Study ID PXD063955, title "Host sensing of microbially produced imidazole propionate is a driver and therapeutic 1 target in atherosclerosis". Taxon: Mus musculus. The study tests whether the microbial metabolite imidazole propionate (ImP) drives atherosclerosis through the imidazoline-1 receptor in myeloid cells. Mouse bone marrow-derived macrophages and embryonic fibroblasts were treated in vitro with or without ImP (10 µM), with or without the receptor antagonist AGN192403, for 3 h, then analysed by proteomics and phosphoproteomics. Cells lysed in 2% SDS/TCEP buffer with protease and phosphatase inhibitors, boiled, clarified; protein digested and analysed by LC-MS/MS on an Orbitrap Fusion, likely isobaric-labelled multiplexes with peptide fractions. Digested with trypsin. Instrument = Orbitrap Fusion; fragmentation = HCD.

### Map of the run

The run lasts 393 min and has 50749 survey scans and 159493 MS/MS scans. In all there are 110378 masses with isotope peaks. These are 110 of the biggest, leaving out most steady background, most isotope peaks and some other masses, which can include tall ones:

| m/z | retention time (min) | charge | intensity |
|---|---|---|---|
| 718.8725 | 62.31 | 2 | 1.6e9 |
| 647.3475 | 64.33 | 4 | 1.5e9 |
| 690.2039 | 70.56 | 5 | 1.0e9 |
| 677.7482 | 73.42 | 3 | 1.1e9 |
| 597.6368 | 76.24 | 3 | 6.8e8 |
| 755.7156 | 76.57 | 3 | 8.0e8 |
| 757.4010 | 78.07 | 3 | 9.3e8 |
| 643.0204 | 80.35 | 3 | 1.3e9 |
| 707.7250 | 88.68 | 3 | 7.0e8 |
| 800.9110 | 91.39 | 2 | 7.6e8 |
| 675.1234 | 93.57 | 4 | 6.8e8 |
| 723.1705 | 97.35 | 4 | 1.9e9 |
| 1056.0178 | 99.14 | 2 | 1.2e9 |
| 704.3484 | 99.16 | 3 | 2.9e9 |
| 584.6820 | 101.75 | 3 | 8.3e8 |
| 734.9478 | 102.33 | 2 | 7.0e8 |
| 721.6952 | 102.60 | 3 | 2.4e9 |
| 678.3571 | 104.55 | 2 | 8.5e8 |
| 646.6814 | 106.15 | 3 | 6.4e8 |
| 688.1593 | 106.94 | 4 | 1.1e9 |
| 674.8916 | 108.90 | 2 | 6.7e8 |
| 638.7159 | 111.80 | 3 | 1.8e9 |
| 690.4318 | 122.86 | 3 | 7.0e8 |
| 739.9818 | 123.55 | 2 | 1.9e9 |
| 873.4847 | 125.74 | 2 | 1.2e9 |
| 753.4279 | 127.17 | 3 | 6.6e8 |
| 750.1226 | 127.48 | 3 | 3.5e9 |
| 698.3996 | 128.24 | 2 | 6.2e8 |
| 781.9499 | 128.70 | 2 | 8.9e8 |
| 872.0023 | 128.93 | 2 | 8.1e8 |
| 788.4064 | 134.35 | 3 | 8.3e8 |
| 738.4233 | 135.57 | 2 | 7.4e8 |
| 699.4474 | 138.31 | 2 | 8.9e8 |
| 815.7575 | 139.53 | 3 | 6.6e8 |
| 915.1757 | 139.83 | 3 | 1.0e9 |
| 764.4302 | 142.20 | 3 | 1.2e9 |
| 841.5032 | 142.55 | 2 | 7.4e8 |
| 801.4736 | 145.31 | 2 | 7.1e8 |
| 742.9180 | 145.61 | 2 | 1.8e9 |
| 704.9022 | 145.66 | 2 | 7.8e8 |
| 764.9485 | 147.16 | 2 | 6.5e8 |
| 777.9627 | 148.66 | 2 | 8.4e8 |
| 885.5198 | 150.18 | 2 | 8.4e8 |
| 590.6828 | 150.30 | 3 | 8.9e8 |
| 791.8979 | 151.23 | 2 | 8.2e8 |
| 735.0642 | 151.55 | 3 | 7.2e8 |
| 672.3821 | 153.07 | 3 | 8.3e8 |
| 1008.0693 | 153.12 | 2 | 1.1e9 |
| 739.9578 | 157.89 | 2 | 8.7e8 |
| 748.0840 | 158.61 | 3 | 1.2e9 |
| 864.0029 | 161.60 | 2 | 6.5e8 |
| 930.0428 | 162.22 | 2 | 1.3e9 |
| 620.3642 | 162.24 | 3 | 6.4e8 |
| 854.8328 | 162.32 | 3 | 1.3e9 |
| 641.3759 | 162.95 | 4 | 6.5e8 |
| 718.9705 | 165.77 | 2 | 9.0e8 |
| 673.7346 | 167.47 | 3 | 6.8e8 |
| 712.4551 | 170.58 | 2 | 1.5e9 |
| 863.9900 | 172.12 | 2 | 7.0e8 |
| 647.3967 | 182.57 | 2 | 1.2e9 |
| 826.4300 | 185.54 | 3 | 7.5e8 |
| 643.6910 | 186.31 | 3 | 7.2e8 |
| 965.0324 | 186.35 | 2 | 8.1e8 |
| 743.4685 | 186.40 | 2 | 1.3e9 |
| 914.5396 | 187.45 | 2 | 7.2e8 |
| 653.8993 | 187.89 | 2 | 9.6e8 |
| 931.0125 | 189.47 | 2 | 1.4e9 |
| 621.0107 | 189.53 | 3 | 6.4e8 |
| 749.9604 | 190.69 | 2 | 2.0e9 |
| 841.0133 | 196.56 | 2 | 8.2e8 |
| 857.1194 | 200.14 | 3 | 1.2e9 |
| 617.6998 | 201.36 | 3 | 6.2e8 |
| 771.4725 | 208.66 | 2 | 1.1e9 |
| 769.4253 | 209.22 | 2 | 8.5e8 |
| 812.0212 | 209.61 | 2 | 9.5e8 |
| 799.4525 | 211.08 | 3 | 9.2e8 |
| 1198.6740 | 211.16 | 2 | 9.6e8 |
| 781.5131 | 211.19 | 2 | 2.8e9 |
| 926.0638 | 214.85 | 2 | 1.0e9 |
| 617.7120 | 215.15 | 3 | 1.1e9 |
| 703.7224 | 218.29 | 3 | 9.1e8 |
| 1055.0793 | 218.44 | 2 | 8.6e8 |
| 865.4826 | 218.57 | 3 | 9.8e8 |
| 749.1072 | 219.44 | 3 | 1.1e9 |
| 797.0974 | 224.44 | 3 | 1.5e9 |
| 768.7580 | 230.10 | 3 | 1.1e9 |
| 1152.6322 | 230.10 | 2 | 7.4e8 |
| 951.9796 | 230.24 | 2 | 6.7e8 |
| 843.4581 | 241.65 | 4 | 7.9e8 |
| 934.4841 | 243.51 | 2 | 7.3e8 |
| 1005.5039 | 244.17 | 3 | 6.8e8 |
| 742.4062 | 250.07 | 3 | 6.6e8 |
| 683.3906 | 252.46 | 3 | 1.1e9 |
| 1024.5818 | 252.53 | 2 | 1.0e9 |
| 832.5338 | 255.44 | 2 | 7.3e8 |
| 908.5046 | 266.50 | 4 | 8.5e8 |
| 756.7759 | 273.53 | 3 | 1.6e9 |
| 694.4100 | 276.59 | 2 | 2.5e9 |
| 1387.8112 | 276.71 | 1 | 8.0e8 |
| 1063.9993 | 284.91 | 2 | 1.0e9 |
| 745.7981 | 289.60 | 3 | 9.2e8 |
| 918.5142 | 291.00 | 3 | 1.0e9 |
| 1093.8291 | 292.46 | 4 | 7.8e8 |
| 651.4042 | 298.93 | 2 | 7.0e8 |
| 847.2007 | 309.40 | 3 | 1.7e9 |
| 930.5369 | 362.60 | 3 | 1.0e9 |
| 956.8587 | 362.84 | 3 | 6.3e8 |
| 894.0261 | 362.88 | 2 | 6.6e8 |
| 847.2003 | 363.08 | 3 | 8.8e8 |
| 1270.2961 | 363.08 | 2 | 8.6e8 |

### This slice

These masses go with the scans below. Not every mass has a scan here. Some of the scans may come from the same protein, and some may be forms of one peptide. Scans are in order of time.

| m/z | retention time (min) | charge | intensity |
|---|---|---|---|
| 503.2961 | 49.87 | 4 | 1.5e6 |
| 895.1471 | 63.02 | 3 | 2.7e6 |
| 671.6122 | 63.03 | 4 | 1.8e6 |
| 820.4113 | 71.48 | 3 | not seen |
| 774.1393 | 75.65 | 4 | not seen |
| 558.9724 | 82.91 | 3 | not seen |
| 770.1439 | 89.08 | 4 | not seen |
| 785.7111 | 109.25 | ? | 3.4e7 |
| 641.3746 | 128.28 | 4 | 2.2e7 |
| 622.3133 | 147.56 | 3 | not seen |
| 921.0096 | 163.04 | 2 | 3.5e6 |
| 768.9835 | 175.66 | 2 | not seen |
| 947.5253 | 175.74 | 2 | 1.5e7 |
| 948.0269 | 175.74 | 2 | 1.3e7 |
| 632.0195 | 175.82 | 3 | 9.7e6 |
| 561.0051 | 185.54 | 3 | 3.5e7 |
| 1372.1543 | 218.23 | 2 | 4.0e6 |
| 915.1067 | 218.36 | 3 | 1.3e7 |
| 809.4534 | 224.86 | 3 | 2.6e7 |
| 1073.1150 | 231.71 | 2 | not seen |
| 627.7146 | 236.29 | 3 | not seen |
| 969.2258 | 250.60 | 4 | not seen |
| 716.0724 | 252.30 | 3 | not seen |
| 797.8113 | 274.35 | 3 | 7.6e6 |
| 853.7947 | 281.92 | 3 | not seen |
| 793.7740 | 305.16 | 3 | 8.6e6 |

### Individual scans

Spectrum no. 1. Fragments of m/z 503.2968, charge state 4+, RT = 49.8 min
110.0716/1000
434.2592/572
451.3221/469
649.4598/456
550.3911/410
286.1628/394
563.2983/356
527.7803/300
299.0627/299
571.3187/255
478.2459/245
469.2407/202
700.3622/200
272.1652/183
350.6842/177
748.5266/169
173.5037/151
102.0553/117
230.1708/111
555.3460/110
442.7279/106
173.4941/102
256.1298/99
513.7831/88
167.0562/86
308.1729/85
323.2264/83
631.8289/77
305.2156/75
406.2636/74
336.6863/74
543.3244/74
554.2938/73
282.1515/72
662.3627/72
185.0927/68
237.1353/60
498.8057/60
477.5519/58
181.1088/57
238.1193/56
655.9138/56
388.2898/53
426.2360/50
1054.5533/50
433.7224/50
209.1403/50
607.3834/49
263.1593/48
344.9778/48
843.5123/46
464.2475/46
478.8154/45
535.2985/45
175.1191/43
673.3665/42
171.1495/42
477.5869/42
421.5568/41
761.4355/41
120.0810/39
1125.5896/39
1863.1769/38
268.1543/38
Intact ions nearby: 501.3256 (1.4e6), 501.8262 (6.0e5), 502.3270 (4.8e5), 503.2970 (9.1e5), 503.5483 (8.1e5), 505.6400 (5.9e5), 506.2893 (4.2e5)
Plausible peptides:
* (+304.21)-EHEPSAVAHVVVK(+304.21): 99%
Matched peaks: 102.06 imm E, 110.07 imm H, 185.09 int. PS, 209.14 int. HV-CO, 237.14 int. HV, 238.12 int. PSA-H2O, 256.13 int. PSA, 286.16 b(2)^2, 305.22 whole tag, 308.17 int. VAH, 350.68 b(3)^2, 406.26 a(1), 421.56 b(9)^3, 426.24 int. PSAVA, 433.72 b(5)-H2O^2, 434.26 b(1), 442.73 b(5)^2, 451.32 y(1), 469.24 b(6)-H2O^2, 478.25 b(6)^2, 478.82 y(6)^2, 527.78 b(7)^2, 543.32 a(2), 550.39 y(2), 554.29 b(8)-H2O^2, 563.30 b(8)^2, 571.32 b(2), 607.38 y(9)^2, 631.83 b(9)^2, 649.46 y(3), 655.91 y(10)^2, 700.36 b(3), 748.53 y(4), 1054.55 b(7), 1125.59 b(8)

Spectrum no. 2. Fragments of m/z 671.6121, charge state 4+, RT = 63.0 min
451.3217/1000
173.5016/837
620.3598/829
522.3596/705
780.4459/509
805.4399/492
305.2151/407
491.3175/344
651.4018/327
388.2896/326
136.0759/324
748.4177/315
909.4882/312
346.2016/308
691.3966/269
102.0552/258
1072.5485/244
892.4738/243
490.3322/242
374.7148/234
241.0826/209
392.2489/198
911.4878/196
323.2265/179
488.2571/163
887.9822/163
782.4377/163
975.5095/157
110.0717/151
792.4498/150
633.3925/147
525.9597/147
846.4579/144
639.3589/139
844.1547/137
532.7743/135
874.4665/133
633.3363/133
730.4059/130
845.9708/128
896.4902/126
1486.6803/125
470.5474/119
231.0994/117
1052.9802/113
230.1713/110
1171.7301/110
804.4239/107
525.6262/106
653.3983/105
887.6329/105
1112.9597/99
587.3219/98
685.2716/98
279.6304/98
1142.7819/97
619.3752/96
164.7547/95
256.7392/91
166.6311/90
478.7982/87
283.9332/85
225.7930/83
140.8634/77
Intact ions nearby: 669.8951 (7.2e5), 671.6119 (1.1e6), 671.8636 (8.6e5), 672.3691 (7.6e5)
Plausible peptides:
* (+304.21)-SVEAGGSTEGK(+304.21)YEEEAK(+304.21): 99%
Matched peaks: 102.06 imm E, 136.08 imm Y, 231.10 int. TE, 305.22 whole tag, 392.25 b(1), 451.32 y(1), 490.33 int. GK(+304.21), 491.32 b(2), 522.36 y(2), 619.38 int. EGK(+304.21), 620.36 b(3), 633.39 y(3)-H2O, 651.40 y(3), 653.40 int. GK(+304.21)Y, 691.40 b(4), 730.41 b(5)-H2O, 748.42 b(5), 780.45 y(4), 782.44 int. EGK(+304.21)Y, 805.44 b(6), 845.97 y(9)^2, 874.47 b(7)-H2O, 887.98 b(12)^2, 892.47 b(7), 896.49 y(10)^2, 909.49 y(5), 975.51 b(8)-H2O, 1072.55 y(6)

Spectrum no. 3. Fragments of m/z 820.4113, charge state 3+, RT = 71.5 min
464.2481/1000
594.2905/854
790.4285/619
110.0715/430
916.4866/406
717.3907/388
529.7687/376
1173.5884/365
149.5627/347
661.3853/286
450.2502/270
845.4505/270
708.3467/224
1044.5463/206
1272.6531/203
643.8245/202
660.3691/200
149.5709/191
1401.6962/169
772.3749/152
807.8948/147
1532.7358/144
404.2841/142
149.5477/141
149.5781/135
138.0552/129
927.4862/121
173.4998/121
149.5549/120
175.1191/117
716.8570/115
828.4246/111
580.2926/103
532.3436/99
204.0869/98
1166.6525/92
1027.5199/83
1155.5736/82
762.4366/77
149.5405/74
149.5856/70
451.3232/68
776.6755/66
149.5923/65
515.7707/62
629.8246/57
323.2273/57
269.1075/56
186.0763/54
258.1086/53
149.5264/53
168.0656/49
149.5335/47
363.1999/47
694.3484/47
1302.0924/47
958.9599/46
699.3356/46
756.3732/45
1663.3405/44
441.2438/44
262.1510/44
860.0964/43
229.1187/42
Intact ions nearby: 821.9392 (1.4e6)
Plausible peptides:
* (+304.21)-VQEEHMEVEQAQGPSLTSR: 99%
Matched peaks: 110.07 imm H, 175.12 y(1), 229.12 int. EV, 258.11 int. QE, 262.15 y(2), 269.11 int. HM, 363.20 y(3), 404.28 b(1), 464.25 b(5)^2, 529.77 b(6)^2, 532.34 b(2), 594.29 b(7)^2, 643.82 b(8)^2, 660.37 y(6), 661.39 b(3), 699.34 b(9)-H2O^2, 708.35 b(9)^2, 717.39 y(7), 762.44 a(4), 772.37 b(10)^2, 790.43 b(4), 807.89 b(11)^2, 828.42 y(8)-NH3, 845.45 y(8), 916.49 y(9), 927.49 b(5), 1027.52 y(10)-NH3, 1044.55 y(10), 1155.57 y(11)-H2O, 1173.59 y(11), 1272.65 y(12), 1401.70 y(13), 1532.74 y(14)

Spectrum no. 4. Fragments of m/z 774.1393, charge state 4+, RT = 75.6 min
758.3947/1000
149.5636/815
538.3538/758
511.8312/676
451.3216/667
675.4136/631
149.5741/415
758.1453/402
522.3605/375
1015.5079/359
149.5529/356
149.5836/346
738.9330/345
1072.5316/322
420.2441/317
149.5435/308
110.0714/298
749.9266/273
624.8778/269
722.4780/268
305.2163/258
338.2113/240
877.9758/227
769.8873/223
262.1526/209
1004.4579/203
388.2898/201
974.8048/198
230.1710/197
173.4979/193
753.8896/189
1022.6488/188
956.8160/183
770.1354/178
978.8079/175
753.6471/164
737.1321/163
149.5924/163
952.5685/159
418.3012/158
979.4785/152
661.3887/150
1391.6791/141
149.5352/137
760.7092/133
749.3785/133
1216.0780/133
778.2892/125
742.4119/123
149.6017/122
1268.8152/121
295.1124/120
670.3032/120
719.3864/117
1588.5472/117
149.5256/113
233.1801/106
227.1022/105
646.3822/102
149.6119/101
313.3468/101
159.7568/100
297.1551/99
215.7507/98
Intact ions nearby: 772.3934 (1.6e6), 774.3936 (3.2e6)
Plausible peptides:
* (+304.21)-DIGK(+304.21)PEVEYDC(+57.02)DNM(+15.99)QHSK(+304.21): 99%
Matched peaks: 110.07 imm H, 305.22 whole tag, 338.21 y(3)^2, 420.24 b(1), 451.32 y(1), 511.83 b(4)^2, 538.35 y(2), 624.88 b(6)^2, 670.30 y(8)^2, 675.41 y(3), 738.93 b(8)^2, 758.15 precursor-CH4SO^4, 758.39 precursor-CH4SO^4 iso1, 769.89 precursor-NH3^4, 770.14 precursor-NH3^4 iso1, 877.98 b(10)^2, 1015.51 b(12)^2, 1022.65 b(4), 1072.53 b(13)^2

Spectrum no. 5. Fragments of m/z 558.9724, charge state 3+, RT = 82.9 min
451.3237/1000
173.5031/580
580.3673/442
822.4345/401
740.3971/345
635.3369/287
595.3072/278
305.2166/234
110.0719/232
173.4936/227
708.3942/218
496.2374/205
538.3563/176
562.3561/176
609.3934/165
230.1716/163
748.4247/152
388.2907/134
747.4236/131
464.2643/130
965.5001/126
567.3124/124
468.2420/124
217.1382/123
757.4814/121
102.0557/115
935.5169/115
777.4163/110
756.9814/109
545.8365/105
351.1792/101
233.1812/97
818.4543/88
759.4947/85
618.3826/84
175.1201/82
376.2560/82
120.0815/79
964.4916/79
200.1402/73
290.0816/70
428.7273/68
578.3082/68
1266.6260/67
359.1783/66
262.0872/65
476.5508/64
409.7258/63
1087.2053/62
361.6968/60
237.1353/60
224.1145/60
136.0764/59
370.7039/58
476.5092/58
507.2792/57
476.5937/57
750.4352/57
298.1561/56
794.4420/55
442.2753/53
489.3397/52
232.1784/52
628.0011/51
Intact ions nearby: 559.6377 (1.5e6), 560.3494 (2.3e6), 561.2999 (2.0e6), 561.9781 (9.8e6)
Plausible peptides:
* MLNHVLNIC(+57.02)EK(+304.21): 99%
Matched peaks: 102.06 imm E, 110.07 imm H, 217.14 a(2), 237.14 int. HV, 262.09 int. C(+57.02)E-CO, 290.08 int. C(+57.02)E, 298.16 b(5)^2, 305.22 whole tag, 351.18 int. NHV, 359.18 b(3), 361.70 y(3)-H2O^2, 370.70 y(3)^2, 451.32 y(1), 464.26 int. LNHV, 468.24 a(4), 496.24 b(4), 562.36 y(2)-H2O, 567.31 a(5), 580.37 y(2), 595.31 b(5), 708.39 b(6), 740.40 y(3), 794.44 a(7), 822.43 b(7), 935.52 b(8)

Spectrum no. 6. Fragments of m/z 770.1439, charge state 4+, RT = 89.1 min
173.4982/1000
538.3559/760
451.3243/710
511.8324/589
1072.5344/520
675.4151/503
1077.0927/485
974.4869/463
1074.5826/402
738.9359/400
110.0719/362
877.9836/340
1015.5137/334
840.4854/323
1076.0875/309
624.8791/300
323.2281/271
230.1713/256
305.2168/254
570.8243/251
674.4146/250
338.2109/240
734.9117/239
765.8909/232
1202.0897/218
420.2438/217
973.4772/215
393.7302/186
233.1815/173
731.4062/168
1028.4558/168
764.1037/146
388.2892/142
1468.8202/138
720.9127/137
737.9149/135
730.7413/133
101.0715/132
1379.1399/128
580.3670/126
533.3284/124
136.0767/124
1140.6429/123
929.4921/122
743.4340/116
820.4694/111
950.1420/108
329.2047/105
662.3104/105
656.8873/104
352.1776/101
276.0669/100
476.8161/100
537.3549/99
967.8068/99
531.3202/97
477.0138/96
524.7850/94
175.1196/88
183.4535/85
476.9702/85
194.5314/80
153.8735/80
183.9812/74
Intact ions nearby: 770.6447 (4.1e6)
Relative to scan 4, the neutral mass is about 15.98 Da lighter. Shared peaks include that scan's b(8)^2, b(10)^2, b(12)^2, b(13)^2, y(1), y(2), y(3) and y(3)^2. Shifted by that mass, divided by the ion's charge: that scan's y(8)^2 to 662.31.
Plausible peptides:
* (+304.21)-DIGK(+304.21)PEVEYDC(+57.02)DNMQHSK(+304.21): 99%
Matched peaks: 101.07 imm Q, 110.07 imm H, 136.08 imm Y, 276.07 int. DC(+57.02), 305.22 whole tag, 329.20 y(3)-H2O^2, 338.21 y(3)^2, 393.73 y(4)-NH3^2, 420.24 b(1), 451.32 y(1), 511.83 b(4)^2, 524.79 y(6)^2, 533.33 b(2), 538.36 y(2), 624.88 b(6)^2, 662.31 y(8)^2, 674.41 b(7)^2, 675.42 y(3), 738.94 b(8)^2, 765.89 precursor-NH3^4, 820.47 b(9)^2, 877.98 b(10)^2, 1015.51 b(12)^2, 1028.46 y(14)^2, 1072.53 b(13)^2, 1202.09 b(15)^2

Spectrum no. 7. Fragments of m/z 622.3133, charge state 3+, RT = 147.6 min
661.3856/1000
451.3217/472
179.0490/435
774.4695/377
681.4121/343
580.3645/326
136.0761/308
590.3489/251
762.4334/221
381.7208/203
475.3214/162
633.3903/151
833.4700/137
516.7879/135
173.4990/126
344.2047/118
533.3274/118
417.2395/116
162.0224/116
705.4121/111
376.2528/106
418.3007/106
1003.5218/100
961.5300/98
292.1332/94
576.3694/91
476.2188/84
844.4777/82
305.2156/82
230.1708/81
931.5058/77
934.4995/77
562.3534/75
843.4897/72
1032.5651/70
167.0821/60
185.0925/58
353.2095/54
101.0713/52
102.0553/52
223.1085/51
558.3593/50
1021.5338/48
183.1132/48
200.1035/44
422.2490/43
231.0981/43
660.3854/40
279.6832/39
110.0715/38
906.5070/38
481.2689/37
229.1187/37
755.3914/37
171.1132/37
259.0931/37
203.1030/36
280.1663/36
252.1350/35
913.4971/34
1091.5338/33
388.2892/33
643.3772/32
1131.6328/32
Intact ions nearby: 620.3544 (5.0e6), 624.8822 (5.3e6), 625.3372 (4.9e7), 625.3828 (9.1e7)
Plausible peptides:
* (+304.21)-AVTEGAQAVEEPSIC(+57.02): 99%
Matched peaks: 101.07 imm Q, 102.06 imm E, 179.05 y(1), 292.13 y(2), 305.22 whole tag, 376.25 b(1), 475.32 b(2), 476.22 y(4), 558.36 b(3)-H2O, 576.37 b(3), 705.41 b(4), 762.43 b(5), 833.47 b(6), 961.53 b(7), 1032.57 b(8), 1131.63 b(9)
Probable second peptide in the scan: (+304.21)-LDGALC(+57.02)SYTEK(+304.21) [z=3] - 451.32 y(1), 533.33 b(2), 580.36 y(2), 590.35 b(3), 661.39 b(4), 681.41 y(3), 774.47 b(5), 844.48 y(4), 931.51 y(5), 934.50 b(6), 1021.53 b(7), 1091.53 y(6)

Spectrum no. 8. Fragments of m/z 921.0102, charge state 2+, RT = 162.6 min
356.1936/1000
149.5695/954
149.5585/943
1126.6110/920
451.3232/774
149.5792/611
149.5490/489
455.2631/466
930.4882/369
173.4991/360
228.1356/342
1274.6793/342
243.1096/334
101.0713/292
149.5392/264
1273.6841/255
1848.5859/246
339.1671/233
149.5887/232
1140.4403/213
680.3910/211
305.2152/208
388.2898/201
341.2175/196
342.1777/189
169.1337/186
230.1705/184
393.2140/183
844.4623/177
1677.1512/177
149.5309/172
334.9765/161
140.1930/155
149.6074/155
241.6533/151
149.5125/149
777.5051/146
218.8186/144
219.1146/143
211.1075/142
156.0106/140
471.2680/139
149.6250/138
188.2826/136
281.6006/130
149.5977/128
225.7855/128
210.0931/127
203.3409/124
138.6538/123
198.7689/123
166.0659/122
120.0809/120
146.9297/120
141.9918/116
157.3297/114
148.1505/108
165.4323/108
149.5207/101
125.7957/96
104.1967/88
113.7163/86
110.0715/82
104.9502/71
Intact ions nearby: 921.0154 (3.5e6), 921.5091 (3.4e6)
Plausible peptides:
* LNQVIFPVSYNDK(+304.21): 99%
Matched peaks: 101.07 imm Q, 120.08 imm F, 211.11 b(2)-NH3, 228.14 b(2), 305.22 whole tag, 339.17 b(3)-NH3, 341.22 int. QVI, 342.18 int. NQV, 356.19 b(3), 451.32 y(1), 455.26 b(4), 680.39 y(3), 930.49 y(5), 1126.61 y(7), 1273.68 y(8), 1274.68 y(8) iso1

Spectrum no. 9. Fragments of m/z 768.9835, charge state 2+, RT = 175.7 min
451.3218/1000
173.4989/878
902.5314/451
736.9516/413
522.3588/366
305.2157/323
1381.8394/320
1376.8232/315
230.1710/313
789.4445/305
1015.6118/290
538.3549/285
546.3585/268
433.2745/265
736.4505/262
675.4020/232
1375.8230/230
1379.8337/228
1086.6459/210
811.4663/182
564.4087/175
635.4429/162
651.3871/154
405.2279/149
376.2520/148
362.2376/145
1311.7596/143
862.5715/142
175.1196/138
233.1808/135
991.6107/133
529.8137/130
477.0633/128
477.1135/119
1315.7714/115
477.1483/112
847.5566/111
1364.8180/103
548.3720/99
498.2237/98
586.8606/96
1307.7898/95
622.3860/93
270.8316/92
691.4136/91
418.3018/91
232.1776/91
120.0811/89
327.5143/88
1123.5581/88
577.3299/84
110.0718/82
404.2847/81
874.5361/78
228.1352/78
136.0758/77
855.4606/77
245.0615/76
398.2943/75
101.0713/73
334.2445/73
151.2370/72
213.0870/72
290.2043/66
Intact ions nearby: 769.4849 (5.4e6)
Plausible peptides:
* (+304.21)-GAIENLLAK(+304.21): 99%
Matched peaks: 305.22 whole tag, 334.24 a(1), 362.24 b(1), 433.27 b(2), 451.32 y(1), 522.36 y(2), 546.36 b(3), 635.44 y(3), 675.40 b(4), 789.44 b(5), 862.57 y(5), 874.54 a(6), 902.53 b(6), 991.61 y(6), 1015.61 b(7), 1086.65 b(8)

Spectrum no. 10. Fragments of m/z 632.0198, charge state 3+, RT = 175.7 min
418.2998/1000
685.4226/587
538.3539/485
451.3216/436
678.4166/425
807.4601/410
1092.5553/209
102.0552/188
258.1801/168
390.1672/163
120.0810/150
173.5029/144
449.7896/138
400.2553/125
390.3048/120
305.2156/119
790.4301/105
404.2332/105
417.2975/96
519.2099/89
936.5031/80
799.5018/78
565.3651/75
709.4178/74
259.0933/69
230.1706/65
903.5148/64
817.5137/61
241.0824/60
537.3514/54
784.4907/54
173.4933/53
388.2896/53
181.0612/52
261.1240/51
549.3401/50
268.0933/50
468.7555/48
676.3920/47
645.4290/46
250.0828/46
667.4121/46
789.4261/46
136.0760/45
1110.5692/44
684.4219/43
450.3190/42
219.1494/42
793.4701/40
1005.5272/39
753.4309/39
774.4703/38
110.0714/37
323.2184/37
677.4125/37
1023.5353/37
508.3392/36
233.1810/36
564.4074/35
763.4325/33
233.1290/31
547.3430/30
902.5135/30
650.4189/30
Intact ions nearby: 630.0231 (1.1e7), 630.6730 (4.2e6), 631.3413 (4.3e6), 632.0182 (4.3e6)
Plausible peptides:
* (+304.21)-IPYEESSVFSK(+304.21): 99%
Matched peaks: 102.06 imm E, 120.08 imm F, 136.08 imm Y, 233.13 int. PY-CO, 241.08 int. EE-H2O, 259.09 int. EE, 261.12 int. PY, 305.22 whole tag, 390.17 int. PYE, 390.30 a(1), 418.30 b(1), 451.32 y(1), 519.21 int. PYEE, 538.35 y(2), 650.42 a(3), 667.41 y(3)-H2O, 678.42 b(3), 685.42 y(3), 784.49 y(4), 807.46 b(4), 936.50 b(5), 1005.53 b(6)-H2O, 1023.54 b(6), 1092.56 b(7)-H2O, 1110.57 b(7)

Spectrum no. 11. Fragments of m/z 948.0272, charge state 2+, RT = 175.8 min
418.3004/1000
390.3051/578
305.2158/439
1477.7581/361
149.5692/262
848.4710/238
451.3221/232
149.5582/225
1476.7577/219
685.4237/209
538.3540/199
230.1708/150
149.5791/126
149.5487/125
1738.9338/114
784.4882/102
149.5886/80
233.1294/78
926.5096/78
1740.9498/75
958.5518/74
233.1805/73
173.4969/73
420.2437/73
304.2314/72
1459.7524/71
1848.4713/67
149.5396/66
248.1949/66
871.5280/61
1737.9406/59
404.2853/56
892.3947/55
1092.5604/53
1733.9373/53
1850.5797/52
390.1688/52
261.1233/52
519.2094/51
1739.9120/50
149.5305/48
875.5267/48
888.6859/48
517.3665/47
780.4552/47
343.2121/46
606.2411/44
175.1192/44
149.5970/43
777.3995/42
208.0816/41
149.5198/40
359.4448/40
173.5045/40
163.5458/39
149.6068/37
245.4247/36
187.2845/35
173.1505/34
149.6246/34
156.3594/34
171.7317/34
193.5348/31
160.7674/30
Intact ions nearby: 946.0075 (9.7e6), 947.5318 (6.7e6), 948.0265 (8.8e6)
Plausible peptides:
* (+304.21)-IPYEESSVFSK(+304.21) isolated at M+1: 99%
Matched peaks: 305.22 whole tag, 390.17 int. PYE, 390.31 a(1), 418.30 b(1), 451.32 y(1), 519.21 int. PYEE, 538.35 y(2), 606.24 int. PYEES, 685.42 y(3), 784.49 y(4), 871.53 y(5), 958.55 y(6), 1092.56 b(7)-H2O, 1476.76 y(10), 1477.76 y(10) iso1

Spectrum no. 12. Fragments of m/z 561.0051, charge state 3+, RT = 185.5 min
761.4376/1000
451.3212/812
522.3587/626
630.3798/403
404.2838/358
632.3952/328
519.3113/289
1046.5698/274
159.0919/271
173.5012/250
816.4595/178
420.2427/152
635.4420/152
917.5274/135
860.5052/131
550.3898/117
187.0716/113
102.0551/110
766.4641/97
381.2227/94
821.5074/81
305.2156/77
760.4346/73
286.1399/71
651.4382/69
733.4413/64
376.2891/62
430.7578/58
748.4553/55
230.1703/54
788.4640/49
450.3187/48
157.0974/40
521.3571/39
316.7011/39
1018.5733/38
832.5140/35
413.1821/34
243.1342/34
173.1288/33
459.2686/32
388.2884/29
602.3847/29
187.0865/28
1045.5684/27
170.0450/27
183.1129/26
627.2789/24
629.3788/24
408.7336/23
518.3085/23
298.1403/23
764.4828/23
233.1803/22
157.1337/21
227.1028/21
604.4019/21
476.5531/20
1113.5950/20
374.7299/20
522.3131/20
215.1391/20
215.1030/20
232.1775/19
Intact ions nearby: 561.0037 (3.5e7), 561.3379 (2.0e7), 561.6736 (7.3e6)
Plausible peptides:
* (+304.21)-DVLEVGELAK(+304.21): 99%
Matched peaks: 102.06 imm E, 157.10 int. VG, 187.07 int. GE, 215.14 int. LE-CO, 243.13 int. LE, 286.14 int. EVG, 305.22 whole tag, 420.24 b(1), 451.32 y(1), 519.31 b(2), 522.36 y(2), 604.40 a(3), 632.40 b(3), 635.44 y(3), 733.44 a(4), 761.44 b(4), 764.48 y(4), 821.51 y(5), 832.51 a(5), 860.51 b(5), 917.53 b(6), 1018.57 a(7), 1046.57 b(7)
Probable second peptide in the scan: (+304.21)-VPEWVDTVK(+304.21) [z=3] - 550.39 y(2), 630.38 b(3), 651.44 y(3), 766.46 y(4), 816.46 b(4)

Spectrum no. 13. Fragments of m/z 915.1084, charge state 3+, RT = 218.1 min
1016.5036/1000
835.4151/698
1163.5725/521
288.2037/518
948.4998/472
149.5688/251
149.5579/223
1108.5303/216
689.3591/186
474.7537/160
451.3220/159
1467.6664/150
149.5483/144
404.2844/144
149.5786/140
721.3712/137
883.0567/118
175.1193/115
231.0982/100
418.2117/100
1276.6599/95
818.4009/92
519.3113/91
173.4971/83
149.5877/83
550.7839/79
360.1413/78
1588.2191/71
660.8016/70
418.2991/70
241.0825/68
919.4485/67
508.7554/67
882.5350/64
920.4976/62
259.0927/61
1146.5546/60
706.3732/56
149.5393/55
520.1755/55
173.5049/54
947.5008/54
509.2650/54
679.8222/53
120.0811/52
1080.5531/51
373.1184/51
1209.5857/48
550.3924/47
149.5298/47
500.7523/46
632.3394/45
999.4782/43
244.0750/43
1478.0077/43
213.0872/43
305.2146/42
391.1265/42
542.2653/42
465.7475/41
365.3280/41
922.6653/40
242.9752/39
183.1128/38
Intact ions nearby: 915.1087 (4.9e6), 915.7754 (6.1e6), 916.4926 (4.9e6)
Plausible peptides:
* (+304.21)-VDSDNLC(+57.02)TEEIFPTEGAGTDLR: 99%
Matched peaks: 120.08 imm F, 175.12 y(1), 213.09 int. TE-H2O, 231.10 int. TE, 241.08 int. EE-H2O, 259.09 int. EE, 288.20 y(2), 305.21 whole tag, 360.14 int. TEE, 373.12 int. C(+57.02)TE-H2O, 391.13 int. C(+57.02)TE, 404.28 b(1), 508.76 y(10)^2, 519.31 b(2), 520.18 int. C(+57.02)TEE, 632.34 y(6), 689.36 y(7), 721.37 b(4), 818.40 y(8), 835.42 b(5), 919.45 y(9), 920.50 a(6), 948.50 b(6), 999.48 y(10)-NH3, 1016.50 y(10), 1108.53 b(7), 1146.55 y(11)-NH3, 1163.57 y(11), 1209.59 b(8), 1276.66 y(12), 1467.67 b(10)

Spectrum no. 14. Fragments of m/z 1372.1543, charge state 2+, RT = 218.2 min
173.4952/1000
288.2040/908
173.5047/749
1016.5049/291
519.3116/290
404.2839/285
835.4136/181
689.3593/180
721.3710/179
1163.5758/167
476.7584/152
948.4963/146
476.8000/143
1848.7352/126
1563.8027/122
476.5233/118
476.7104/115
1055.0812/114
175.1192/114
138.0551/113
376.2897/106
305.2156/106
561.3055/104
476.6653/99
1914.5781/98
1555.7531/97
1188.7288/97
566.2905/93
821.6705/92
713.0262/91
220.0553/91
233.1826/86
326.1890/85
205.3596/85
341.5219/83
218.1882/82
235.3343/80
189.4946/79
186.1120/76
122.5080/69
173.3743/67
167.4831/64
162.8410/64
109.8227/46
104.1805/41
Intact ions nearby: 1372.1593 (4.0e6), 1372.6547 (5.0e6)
Same neutral mass as scan 13, in a different charge state and at about the same time. Recurring here: that scan's b(4), b(5), b(6), y(1), y(2), y(7), y(10) and y(11).
Plausible peptides:
* (+304.21)-VDSDNLC(+57.02)TEEIFPTEGAGTDLR: 99%
Matched peaks: 175.12 y(1), 288.20 y(2), 305.22 whole tag, 376.29 a(1), 404.28 b(1), 519.31 b(2), 561.31 y(5), 689.36 y(7), 721.37 b(4), 835.41 b(5), 948.50 b(6), 1016.50 y(10), 1163.58 y(11)

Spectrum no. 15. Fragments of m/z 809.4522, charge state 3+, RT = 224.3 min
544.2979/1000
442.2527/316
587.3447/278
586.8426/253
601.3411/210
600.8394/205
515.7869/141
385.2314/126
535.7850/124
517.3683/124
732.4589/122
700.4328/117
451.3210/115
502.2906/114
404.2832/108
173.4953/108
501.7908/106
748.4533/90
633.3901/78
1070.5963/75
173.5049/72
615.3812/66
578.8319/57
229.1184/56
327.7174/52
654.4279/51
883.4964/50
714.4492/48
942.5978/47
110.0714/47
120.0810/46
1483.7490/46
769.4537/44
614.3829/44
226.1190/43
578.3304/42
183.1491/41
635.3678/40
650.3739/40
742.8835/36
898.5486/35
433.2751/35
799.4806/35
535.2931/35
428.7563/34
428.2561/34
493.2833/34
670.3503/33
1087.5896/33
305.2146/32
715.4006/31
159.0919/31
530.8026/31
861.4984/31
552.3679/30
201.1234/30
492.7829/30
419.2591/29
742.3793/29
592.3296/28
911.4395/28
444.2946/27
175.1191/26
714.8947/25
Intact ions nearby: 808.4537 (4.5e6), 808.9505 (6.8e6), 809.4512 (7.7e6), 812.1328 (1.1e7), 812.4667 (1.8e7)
Plausible peptides:
* (+304.21)-QLSVPIPGGSN(+0.98)GDVQQVGVIR isolated at M+1: 90%
Matched peaks: 175.12 y(1), 305.21 whole tag, 433.28 b(1), 444.29 y(4), 615.38 b(3)-H2O, 633.39 b(3), 714.45 b(4)-H2O, 732.46 b(4), 742.38 y(15)^2, 742.88 y(15)^2 iso1, 799.48 y(7), 898.55 y(8), 942.60 b(6), 1070.60 y(10), 1483.75 y(15)

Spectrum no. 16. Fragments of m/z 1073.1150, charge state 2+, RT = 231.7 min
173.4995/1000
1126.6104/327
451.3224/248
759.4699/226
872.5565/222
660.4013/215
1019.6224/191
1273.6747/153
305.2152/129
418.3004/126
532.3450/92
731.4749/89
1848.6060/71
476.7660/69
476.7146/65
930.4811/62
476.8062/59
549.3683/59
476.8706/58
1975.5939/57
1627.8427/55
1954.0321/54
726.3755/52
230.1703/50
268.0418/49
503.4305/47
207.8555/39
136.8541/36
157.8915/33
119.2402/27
Relative to scan 8, the neutral mass is about 304.21 Da heavier. Recurring here: that scan's y(1), y(5), y(7) and y(8). Moved by the same mass: scan 8's b(2) to 532.35, b(3) to 660.40, b(4) to 759.47.
Plausible peptides:
* (+304.21)-LNQVIFPVSYNDK(+304.21): 99%
Matched peaks: 305.22 whole tag, 418.30 b(1), 451.32 y(1), 532.35 b(2), 660.40 b(3), 731.47 a(4), 759.47 b(4), 872.56 b(5), 930.48 y(5), 1019.62 b(6), 1126.61 y(7), 1273.67 y(8)

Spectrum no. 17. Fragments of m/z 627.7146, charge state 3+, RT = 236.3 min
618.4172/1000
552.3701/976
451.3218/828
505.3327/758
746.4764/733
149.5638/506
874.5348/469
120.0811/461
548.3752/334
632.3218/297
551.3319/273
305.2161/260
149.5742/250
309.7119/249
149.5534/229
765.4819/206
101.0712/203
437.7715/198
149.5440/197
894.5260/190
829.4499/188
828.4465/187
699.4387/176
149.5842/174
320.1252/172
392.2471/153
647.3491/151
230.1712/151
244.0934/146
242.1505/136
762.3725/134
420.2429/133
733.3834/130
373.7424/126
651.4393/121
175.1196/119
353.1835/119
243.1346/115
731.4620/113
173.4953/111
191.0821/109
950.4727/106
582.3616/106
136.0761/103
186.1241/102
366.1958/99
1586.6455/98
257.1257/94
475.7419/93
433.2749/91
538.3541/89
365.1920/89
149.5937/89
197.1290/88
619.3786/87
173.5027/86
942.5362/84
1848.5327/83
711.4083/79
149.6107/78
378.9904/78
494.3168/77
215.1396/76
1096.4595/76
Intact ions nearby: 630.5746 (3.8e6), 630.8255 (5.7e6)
Plausible peptides:
* (+304.21)-SLLQQLENVTK(+304.21): 99%
Matched peaks: 101.07 imm Q, 305.22 whole tag, 392.25 b(1), 451.32 y(1), 505.33 b(2), 552.37 y(2), 618.42 b(3), 651.44 y(3), 746.48 b(4), 765.48 y(4), 874.53 b(5), 894.53 y(5)

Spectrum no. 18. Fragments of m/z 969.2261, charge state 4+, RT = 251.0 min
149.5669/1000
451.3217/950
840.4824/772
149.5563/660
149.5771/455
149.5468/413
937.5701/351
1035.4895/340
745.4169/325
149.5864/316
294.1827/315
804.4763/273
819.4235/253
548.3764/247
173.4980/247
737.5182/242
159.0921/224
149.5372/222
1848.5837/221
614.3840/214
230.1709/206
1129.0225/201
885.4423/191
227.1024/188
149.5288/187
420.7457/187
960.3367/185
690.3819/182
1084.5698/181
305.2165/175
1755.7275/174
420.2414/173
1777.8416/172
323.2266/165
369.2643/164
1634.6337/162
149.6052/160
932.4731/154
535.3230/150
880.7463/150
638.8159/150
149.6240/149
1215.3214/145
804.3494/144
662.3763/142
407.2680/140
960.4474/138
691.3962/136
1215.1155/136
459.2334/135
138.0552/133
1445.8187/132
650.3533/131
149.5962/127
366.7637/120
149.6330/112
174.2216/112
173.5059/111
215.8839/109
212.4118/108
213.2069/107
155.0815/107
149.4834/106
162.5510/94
Plausible peptides: unknown

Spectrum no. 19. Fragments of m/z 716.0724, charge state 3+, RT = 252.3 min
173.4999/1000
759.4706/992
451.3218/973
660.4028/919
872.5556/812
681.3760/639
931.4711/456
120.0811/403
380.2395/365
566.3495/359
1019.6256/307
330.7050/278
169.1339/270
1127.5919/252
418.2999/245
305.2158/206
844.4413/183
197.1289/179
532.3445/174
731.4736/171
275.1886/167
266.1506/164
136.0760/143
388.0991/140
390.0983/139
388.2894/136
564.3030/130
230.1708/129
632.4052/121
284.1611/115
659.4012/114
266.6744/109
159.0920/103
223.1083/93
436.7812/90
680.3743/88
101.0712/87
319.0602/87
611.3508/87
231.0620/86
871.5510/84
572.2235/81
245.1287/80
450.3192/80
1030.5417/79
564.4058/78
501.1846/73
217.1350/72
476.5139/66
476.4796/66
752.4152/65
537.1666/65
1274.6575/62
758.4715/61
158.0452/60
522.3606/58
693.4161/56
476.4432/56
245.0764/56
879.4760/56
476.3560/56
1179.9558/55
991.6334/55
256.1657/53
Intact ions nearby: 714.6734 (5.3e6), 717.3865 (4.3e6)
Against scan 16, this peptide measures about 0.98 Da heavier. Recurring here: scan 16's b(1), b(2), b(3), b(4), b(5), b(6) and y(1). Shifted by that mass: scan 16's y(5) to 931.47, y(7) to 1127.59, y(8) to 1274.66.
Plausible peptides:
* (+304.21)-LNQVIFPVSYN(+0.98)DK(+304.21): 99%
Matched peaks: 101.07 imm Q, 120.08 imm F, 136.08 imm Y, 169.13 int. PV-CO, 197.13 int. PV, 217.14 int. FP-CO, 231.06 int. N(+0.98)D, 245.13 int. FP, 266.15 int. PVS-H2O, 284.16 int. PVS, 305.22 whole tag, 418.30 b(1), 451.32 y(1), 532.34 b(2), 564.30 y(7)^2, 566.35 y(2), 632.41 a(3), 660.40 b(3), 681.38 y(3), 731.47 a(4), 759.47 b(4), 844.44 y(4), 872.56 b(5), 931.47 y(5), 991.63 a(6), 1019.63 b(6), 1030.54 y(6), 1127.59 y(7), 1274.66 y(8)

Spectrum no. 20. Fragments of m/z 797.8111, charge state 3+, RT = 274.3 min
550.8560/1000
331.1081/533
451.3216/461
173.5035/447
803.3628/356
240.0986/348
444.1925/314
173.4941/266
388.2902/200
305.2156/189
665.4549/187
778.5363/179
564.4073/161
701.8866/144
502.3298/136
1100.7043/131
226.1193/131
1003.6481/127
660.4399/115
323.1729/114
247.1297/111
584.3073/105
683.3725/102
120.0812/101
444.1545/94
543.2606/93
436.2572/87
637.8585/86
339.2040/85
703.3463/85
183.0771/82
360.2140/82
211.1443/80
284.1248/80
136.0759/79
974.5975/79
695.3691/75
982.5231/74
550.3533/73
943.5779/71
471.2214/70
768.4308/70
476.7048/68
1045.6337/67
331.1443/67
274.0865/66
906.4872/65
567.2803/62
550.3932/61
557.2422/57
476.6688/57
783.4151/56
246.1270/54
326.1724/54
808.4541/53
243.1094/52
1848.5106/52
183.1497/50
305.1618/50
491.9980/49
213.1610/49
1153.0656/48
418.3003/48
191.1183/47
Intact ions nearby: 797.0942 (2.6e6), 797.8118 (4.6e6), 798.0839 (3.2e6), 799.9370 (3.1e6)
Plausible peptides:
* LVNQEVLADPLVPPQLTIK(+304.21): 99%
Matched peaks: 213.16 b(2), 284.12 int. ADP, 305.22 whole tag, 323.17 int. PPQ, 326.17 int. DPL, 339.20 int. PQL, 436.26 int. PPQL, 451.32 y(1), 471.22 int. VNQE, 502.33 y(6)^2, 550.86 y(7)^2, 564.41 y(2), 567.28 b(5)-NH3, 584.31 b(5), 665.45 y(3), 683.37 b(6), 778.54 y(4), 982.52 b(9), 1003.65 y(6), 1100.70 y(7)

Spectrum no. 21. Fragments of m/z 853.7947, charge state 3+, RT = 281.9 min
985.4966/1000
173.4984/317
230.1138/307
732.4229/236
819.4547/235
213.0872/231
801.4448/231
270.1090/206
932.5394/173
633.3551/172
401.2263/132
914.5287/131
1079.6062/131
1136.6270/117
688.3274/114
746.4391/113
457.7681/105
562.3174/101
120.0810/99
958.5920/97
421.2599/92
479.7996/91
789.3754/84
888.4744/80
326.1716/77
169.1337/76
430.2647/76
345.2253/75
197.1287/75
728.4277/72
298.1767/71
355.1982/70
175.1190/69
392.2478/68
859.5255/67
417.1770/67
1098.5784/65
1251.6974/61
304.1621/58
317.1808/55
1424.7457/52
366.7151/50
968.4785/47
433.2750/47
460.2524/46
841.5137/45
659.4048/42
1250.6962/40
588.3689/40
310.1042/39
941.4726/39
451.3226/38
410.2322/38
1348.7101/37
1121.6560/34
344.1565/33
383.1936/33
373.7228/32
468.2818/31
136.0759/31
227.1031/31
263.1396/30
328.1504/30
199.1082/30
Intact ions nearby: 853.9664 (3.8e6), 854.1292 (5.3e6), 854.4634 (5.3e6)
Plausible peptides:
* (+304.21)-QEAVSLFGPDLIPVTPASEER: 99%
Matched peaks: 120.08 imm F, 169.13 int. PV-CO, 175.12 y(1), 197.13 int. PV, 199.11 int. TP, 213.09 int. PD, 270.11 int. GPD, 298.18 int. PVT, 304.16 y(2), 326.17 int. PDL, 383.19 int. GPDL, 417.18 int. FGPD, 433.28 b(1), 562.32 b(2), 633.36 b(3), 688.33 y(6), 732.42 b(4), 789.38 y(7), 801.44 b(5)-H2O, 819.45 b(5), 914.53 b(6)-H2O, 932.54 b(6), 968.48 y(9)-NH3, 985.50 y(9), 1079.61 b(7), 1098.58 y(10), 1136.63 b(8), 1348.71 b(10)

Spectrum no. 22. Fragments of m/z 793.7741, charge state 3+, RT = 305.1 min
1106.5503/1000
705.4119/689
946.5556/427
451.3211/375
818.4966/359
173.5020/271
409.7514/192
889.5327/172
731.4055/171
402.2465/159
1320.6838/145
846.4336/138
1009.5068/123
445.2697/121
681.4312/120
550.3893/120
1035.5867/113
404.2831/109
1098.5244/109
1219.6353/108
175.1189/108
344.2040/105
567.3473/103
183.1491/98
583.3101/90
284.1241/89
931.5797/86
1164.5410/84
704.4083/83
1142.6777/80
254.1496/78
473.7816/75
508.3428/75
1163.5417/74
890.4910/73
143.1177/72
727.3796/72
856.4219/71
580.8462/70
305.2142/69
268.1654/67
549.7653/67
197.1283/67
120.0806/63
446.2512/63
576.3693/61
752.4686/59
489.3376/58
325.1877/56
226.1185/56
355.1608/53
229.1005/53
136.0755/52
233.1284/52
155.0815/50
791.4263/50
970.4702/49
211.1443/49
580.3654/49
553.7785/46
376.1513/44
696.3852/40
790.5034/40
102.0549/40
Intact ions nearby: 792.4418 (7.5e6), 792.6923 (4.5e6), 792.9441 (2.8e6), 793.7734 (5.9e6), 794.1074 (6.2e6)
Plausible peptides:
* (+304.21)-ALSEIAGITLPYDTLDQVR: 99%
Matched peaks: 102.05 imm E, 136.08 imm Y, 175.12 y(1), 183.15 int. LP-CO, 211.14 int. LP, 305.21 whole tag, 376.15 int. PYD, 402.25 y(3), 489.34 b(2), 553.78 y(9)^2, 576.37 b(3), 705.41 b(4), 731.41 y(6), 790.50 a(5), 818.50 b(5), 846.43 y(7), 889.53 b(6), 946.56 b(7), 1009.51 y(8), 1106.55 y(9), 1142.68 b(9)-H2O, 1219.64 y(10), 1320.68 y(11)

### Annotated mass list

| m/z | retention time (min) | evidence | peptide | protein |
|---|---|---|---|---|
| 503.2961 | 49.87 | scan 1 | (+304.21)-EHEPSAVAHVVVK(+304.21) | Fat1 |
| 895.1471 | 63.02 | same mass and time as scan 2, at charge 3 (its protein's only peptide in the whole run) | (+304.21)-SVEAGGSTEGK(+304.21)YEEEAK(+304.21) | Slc23a2 (rests on one peptide) |
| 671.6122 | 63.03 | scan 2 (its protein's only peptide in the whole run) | (+304.21)-SVEAGGSTEGK(+304.21)YEEEAK(+304.21) | Slc23a2 (rests on one peptide) |
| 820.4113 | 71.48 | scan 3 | (+304.21)-VQEEHMEVEQAQGPSLTSR | Hspbap1 |
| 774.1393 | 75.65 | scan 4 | (+304.21)-DIGK(+304.21)PEVEYDC(+57.02)DNM(+15.99)QHSK(+304.21) | Trim33 |
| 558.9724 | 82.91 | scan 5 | MLNHVLNIC(+57.02)EK(+304.21) | Naa50 |
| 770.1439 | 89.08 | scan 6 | (+304.21)-DIGK(+304.21)PEVEYDC(+57.02)DNMQHSK(+304.21) | Trim33 |
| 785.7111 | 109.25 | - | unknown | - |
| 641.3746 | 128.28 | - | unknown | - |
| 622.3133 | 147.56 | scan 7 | (+304.21)-AVTEGAQAVEEPSIC(+57.02) | Ndufs1 |
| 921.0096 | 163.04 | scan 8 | LNQVIFPVSYNDK(+304.21) | Naa50 |
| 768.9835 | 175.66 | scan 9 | (+304.21)-GAIENLLAK(+304.21) | Trim33 |
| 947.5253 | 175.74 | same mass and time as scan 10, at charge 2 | (+304.21)-IPYEESSVFSK(+304.21) | Hspbap1 |
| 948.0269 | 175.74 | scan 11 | (+304.21)-IPYEESSVFSK(+304.21) isolated at M+1 | Hspbap1 |
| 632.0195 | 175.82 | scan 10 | (+304.21)-IPYEESSVFSK(+304.21) | Hspbap1 |
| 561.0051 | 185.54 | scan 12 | (+304.21)-DVLEVGELAK(+304.21) | Naa50 |
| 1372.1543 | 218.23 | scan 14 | (+304.21)-VDSDNLC(+57.02)TEEIFPTEGAGTDLR | Ndufs1 |
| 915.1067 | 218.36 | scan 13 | (+304.21)-VDSDNLC(+57.02)TEEIFPTEGAGTDLR | Ndufs1 |
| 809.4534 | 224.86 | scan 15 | (+304.21)-QLSVPIPGGSN(+0.98)GDVQQVGVIR isolated at M+1 | Trim33 |
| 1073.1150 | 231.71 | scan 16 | (+304.21)-LNQVIFPVSYNDK(+304.21) | Naa50 |
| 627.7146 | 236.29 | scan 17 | (+304.21)-SLLQQLENVTK(+304.21) | Trim33 |
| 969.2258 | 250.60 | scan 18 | unknown | - |
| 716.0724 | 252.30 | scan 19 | (+304.21)-LNQVIFPVSYN(+0.98)DK(+304.21) | Naa50 |
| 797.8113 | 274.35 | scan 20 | LVNQEVLADPLVPPQLTIK(+304.21) | Ndufs1 |
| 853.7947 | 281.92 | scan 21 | (+304.21)-QEAVSLFGPDLIPVTPASEER | Hspbap1 |
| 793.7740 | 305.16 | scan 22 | (+304.21)-ALSEIAGITLPYDTLDQVR | Ndufs1 |

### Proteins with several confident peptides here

- Scans 3, 10, 11 and 21: 3 peptides of HSPB1-associated protein 1 (Hspbap1, Q8BK58). These scans cover residues 209-219, 356-374 and 378-398 of its 483 residues.
- Scans 4, 6, 9, 15 and 17: 4 peptides of E3 ubiquitin-protein ligase TRIM33 (Trim33, Q99PP7). These scans cover residues 176-196, 337-345, 395-405 and 948-965 of its 1142 residues.
- Scans 5, 8, 12, 16 and 19: 3 peptides of N-alpha-acetyltransferase 50 (Naa50, Q6PGB6). These scans cover residues 22-34, 38-47 and 92-102 of its 169 residues.
- Scans 7, 13, 14, 20 and 22: 4 peptides of NADH-ubiquinone oxidoreductase 75 kDa subunit, mitochondrial (Ndufs1, Q91VD9). These scans cover residues 361-382, 625-643, 674-692 and 713-727 of its 727 residues.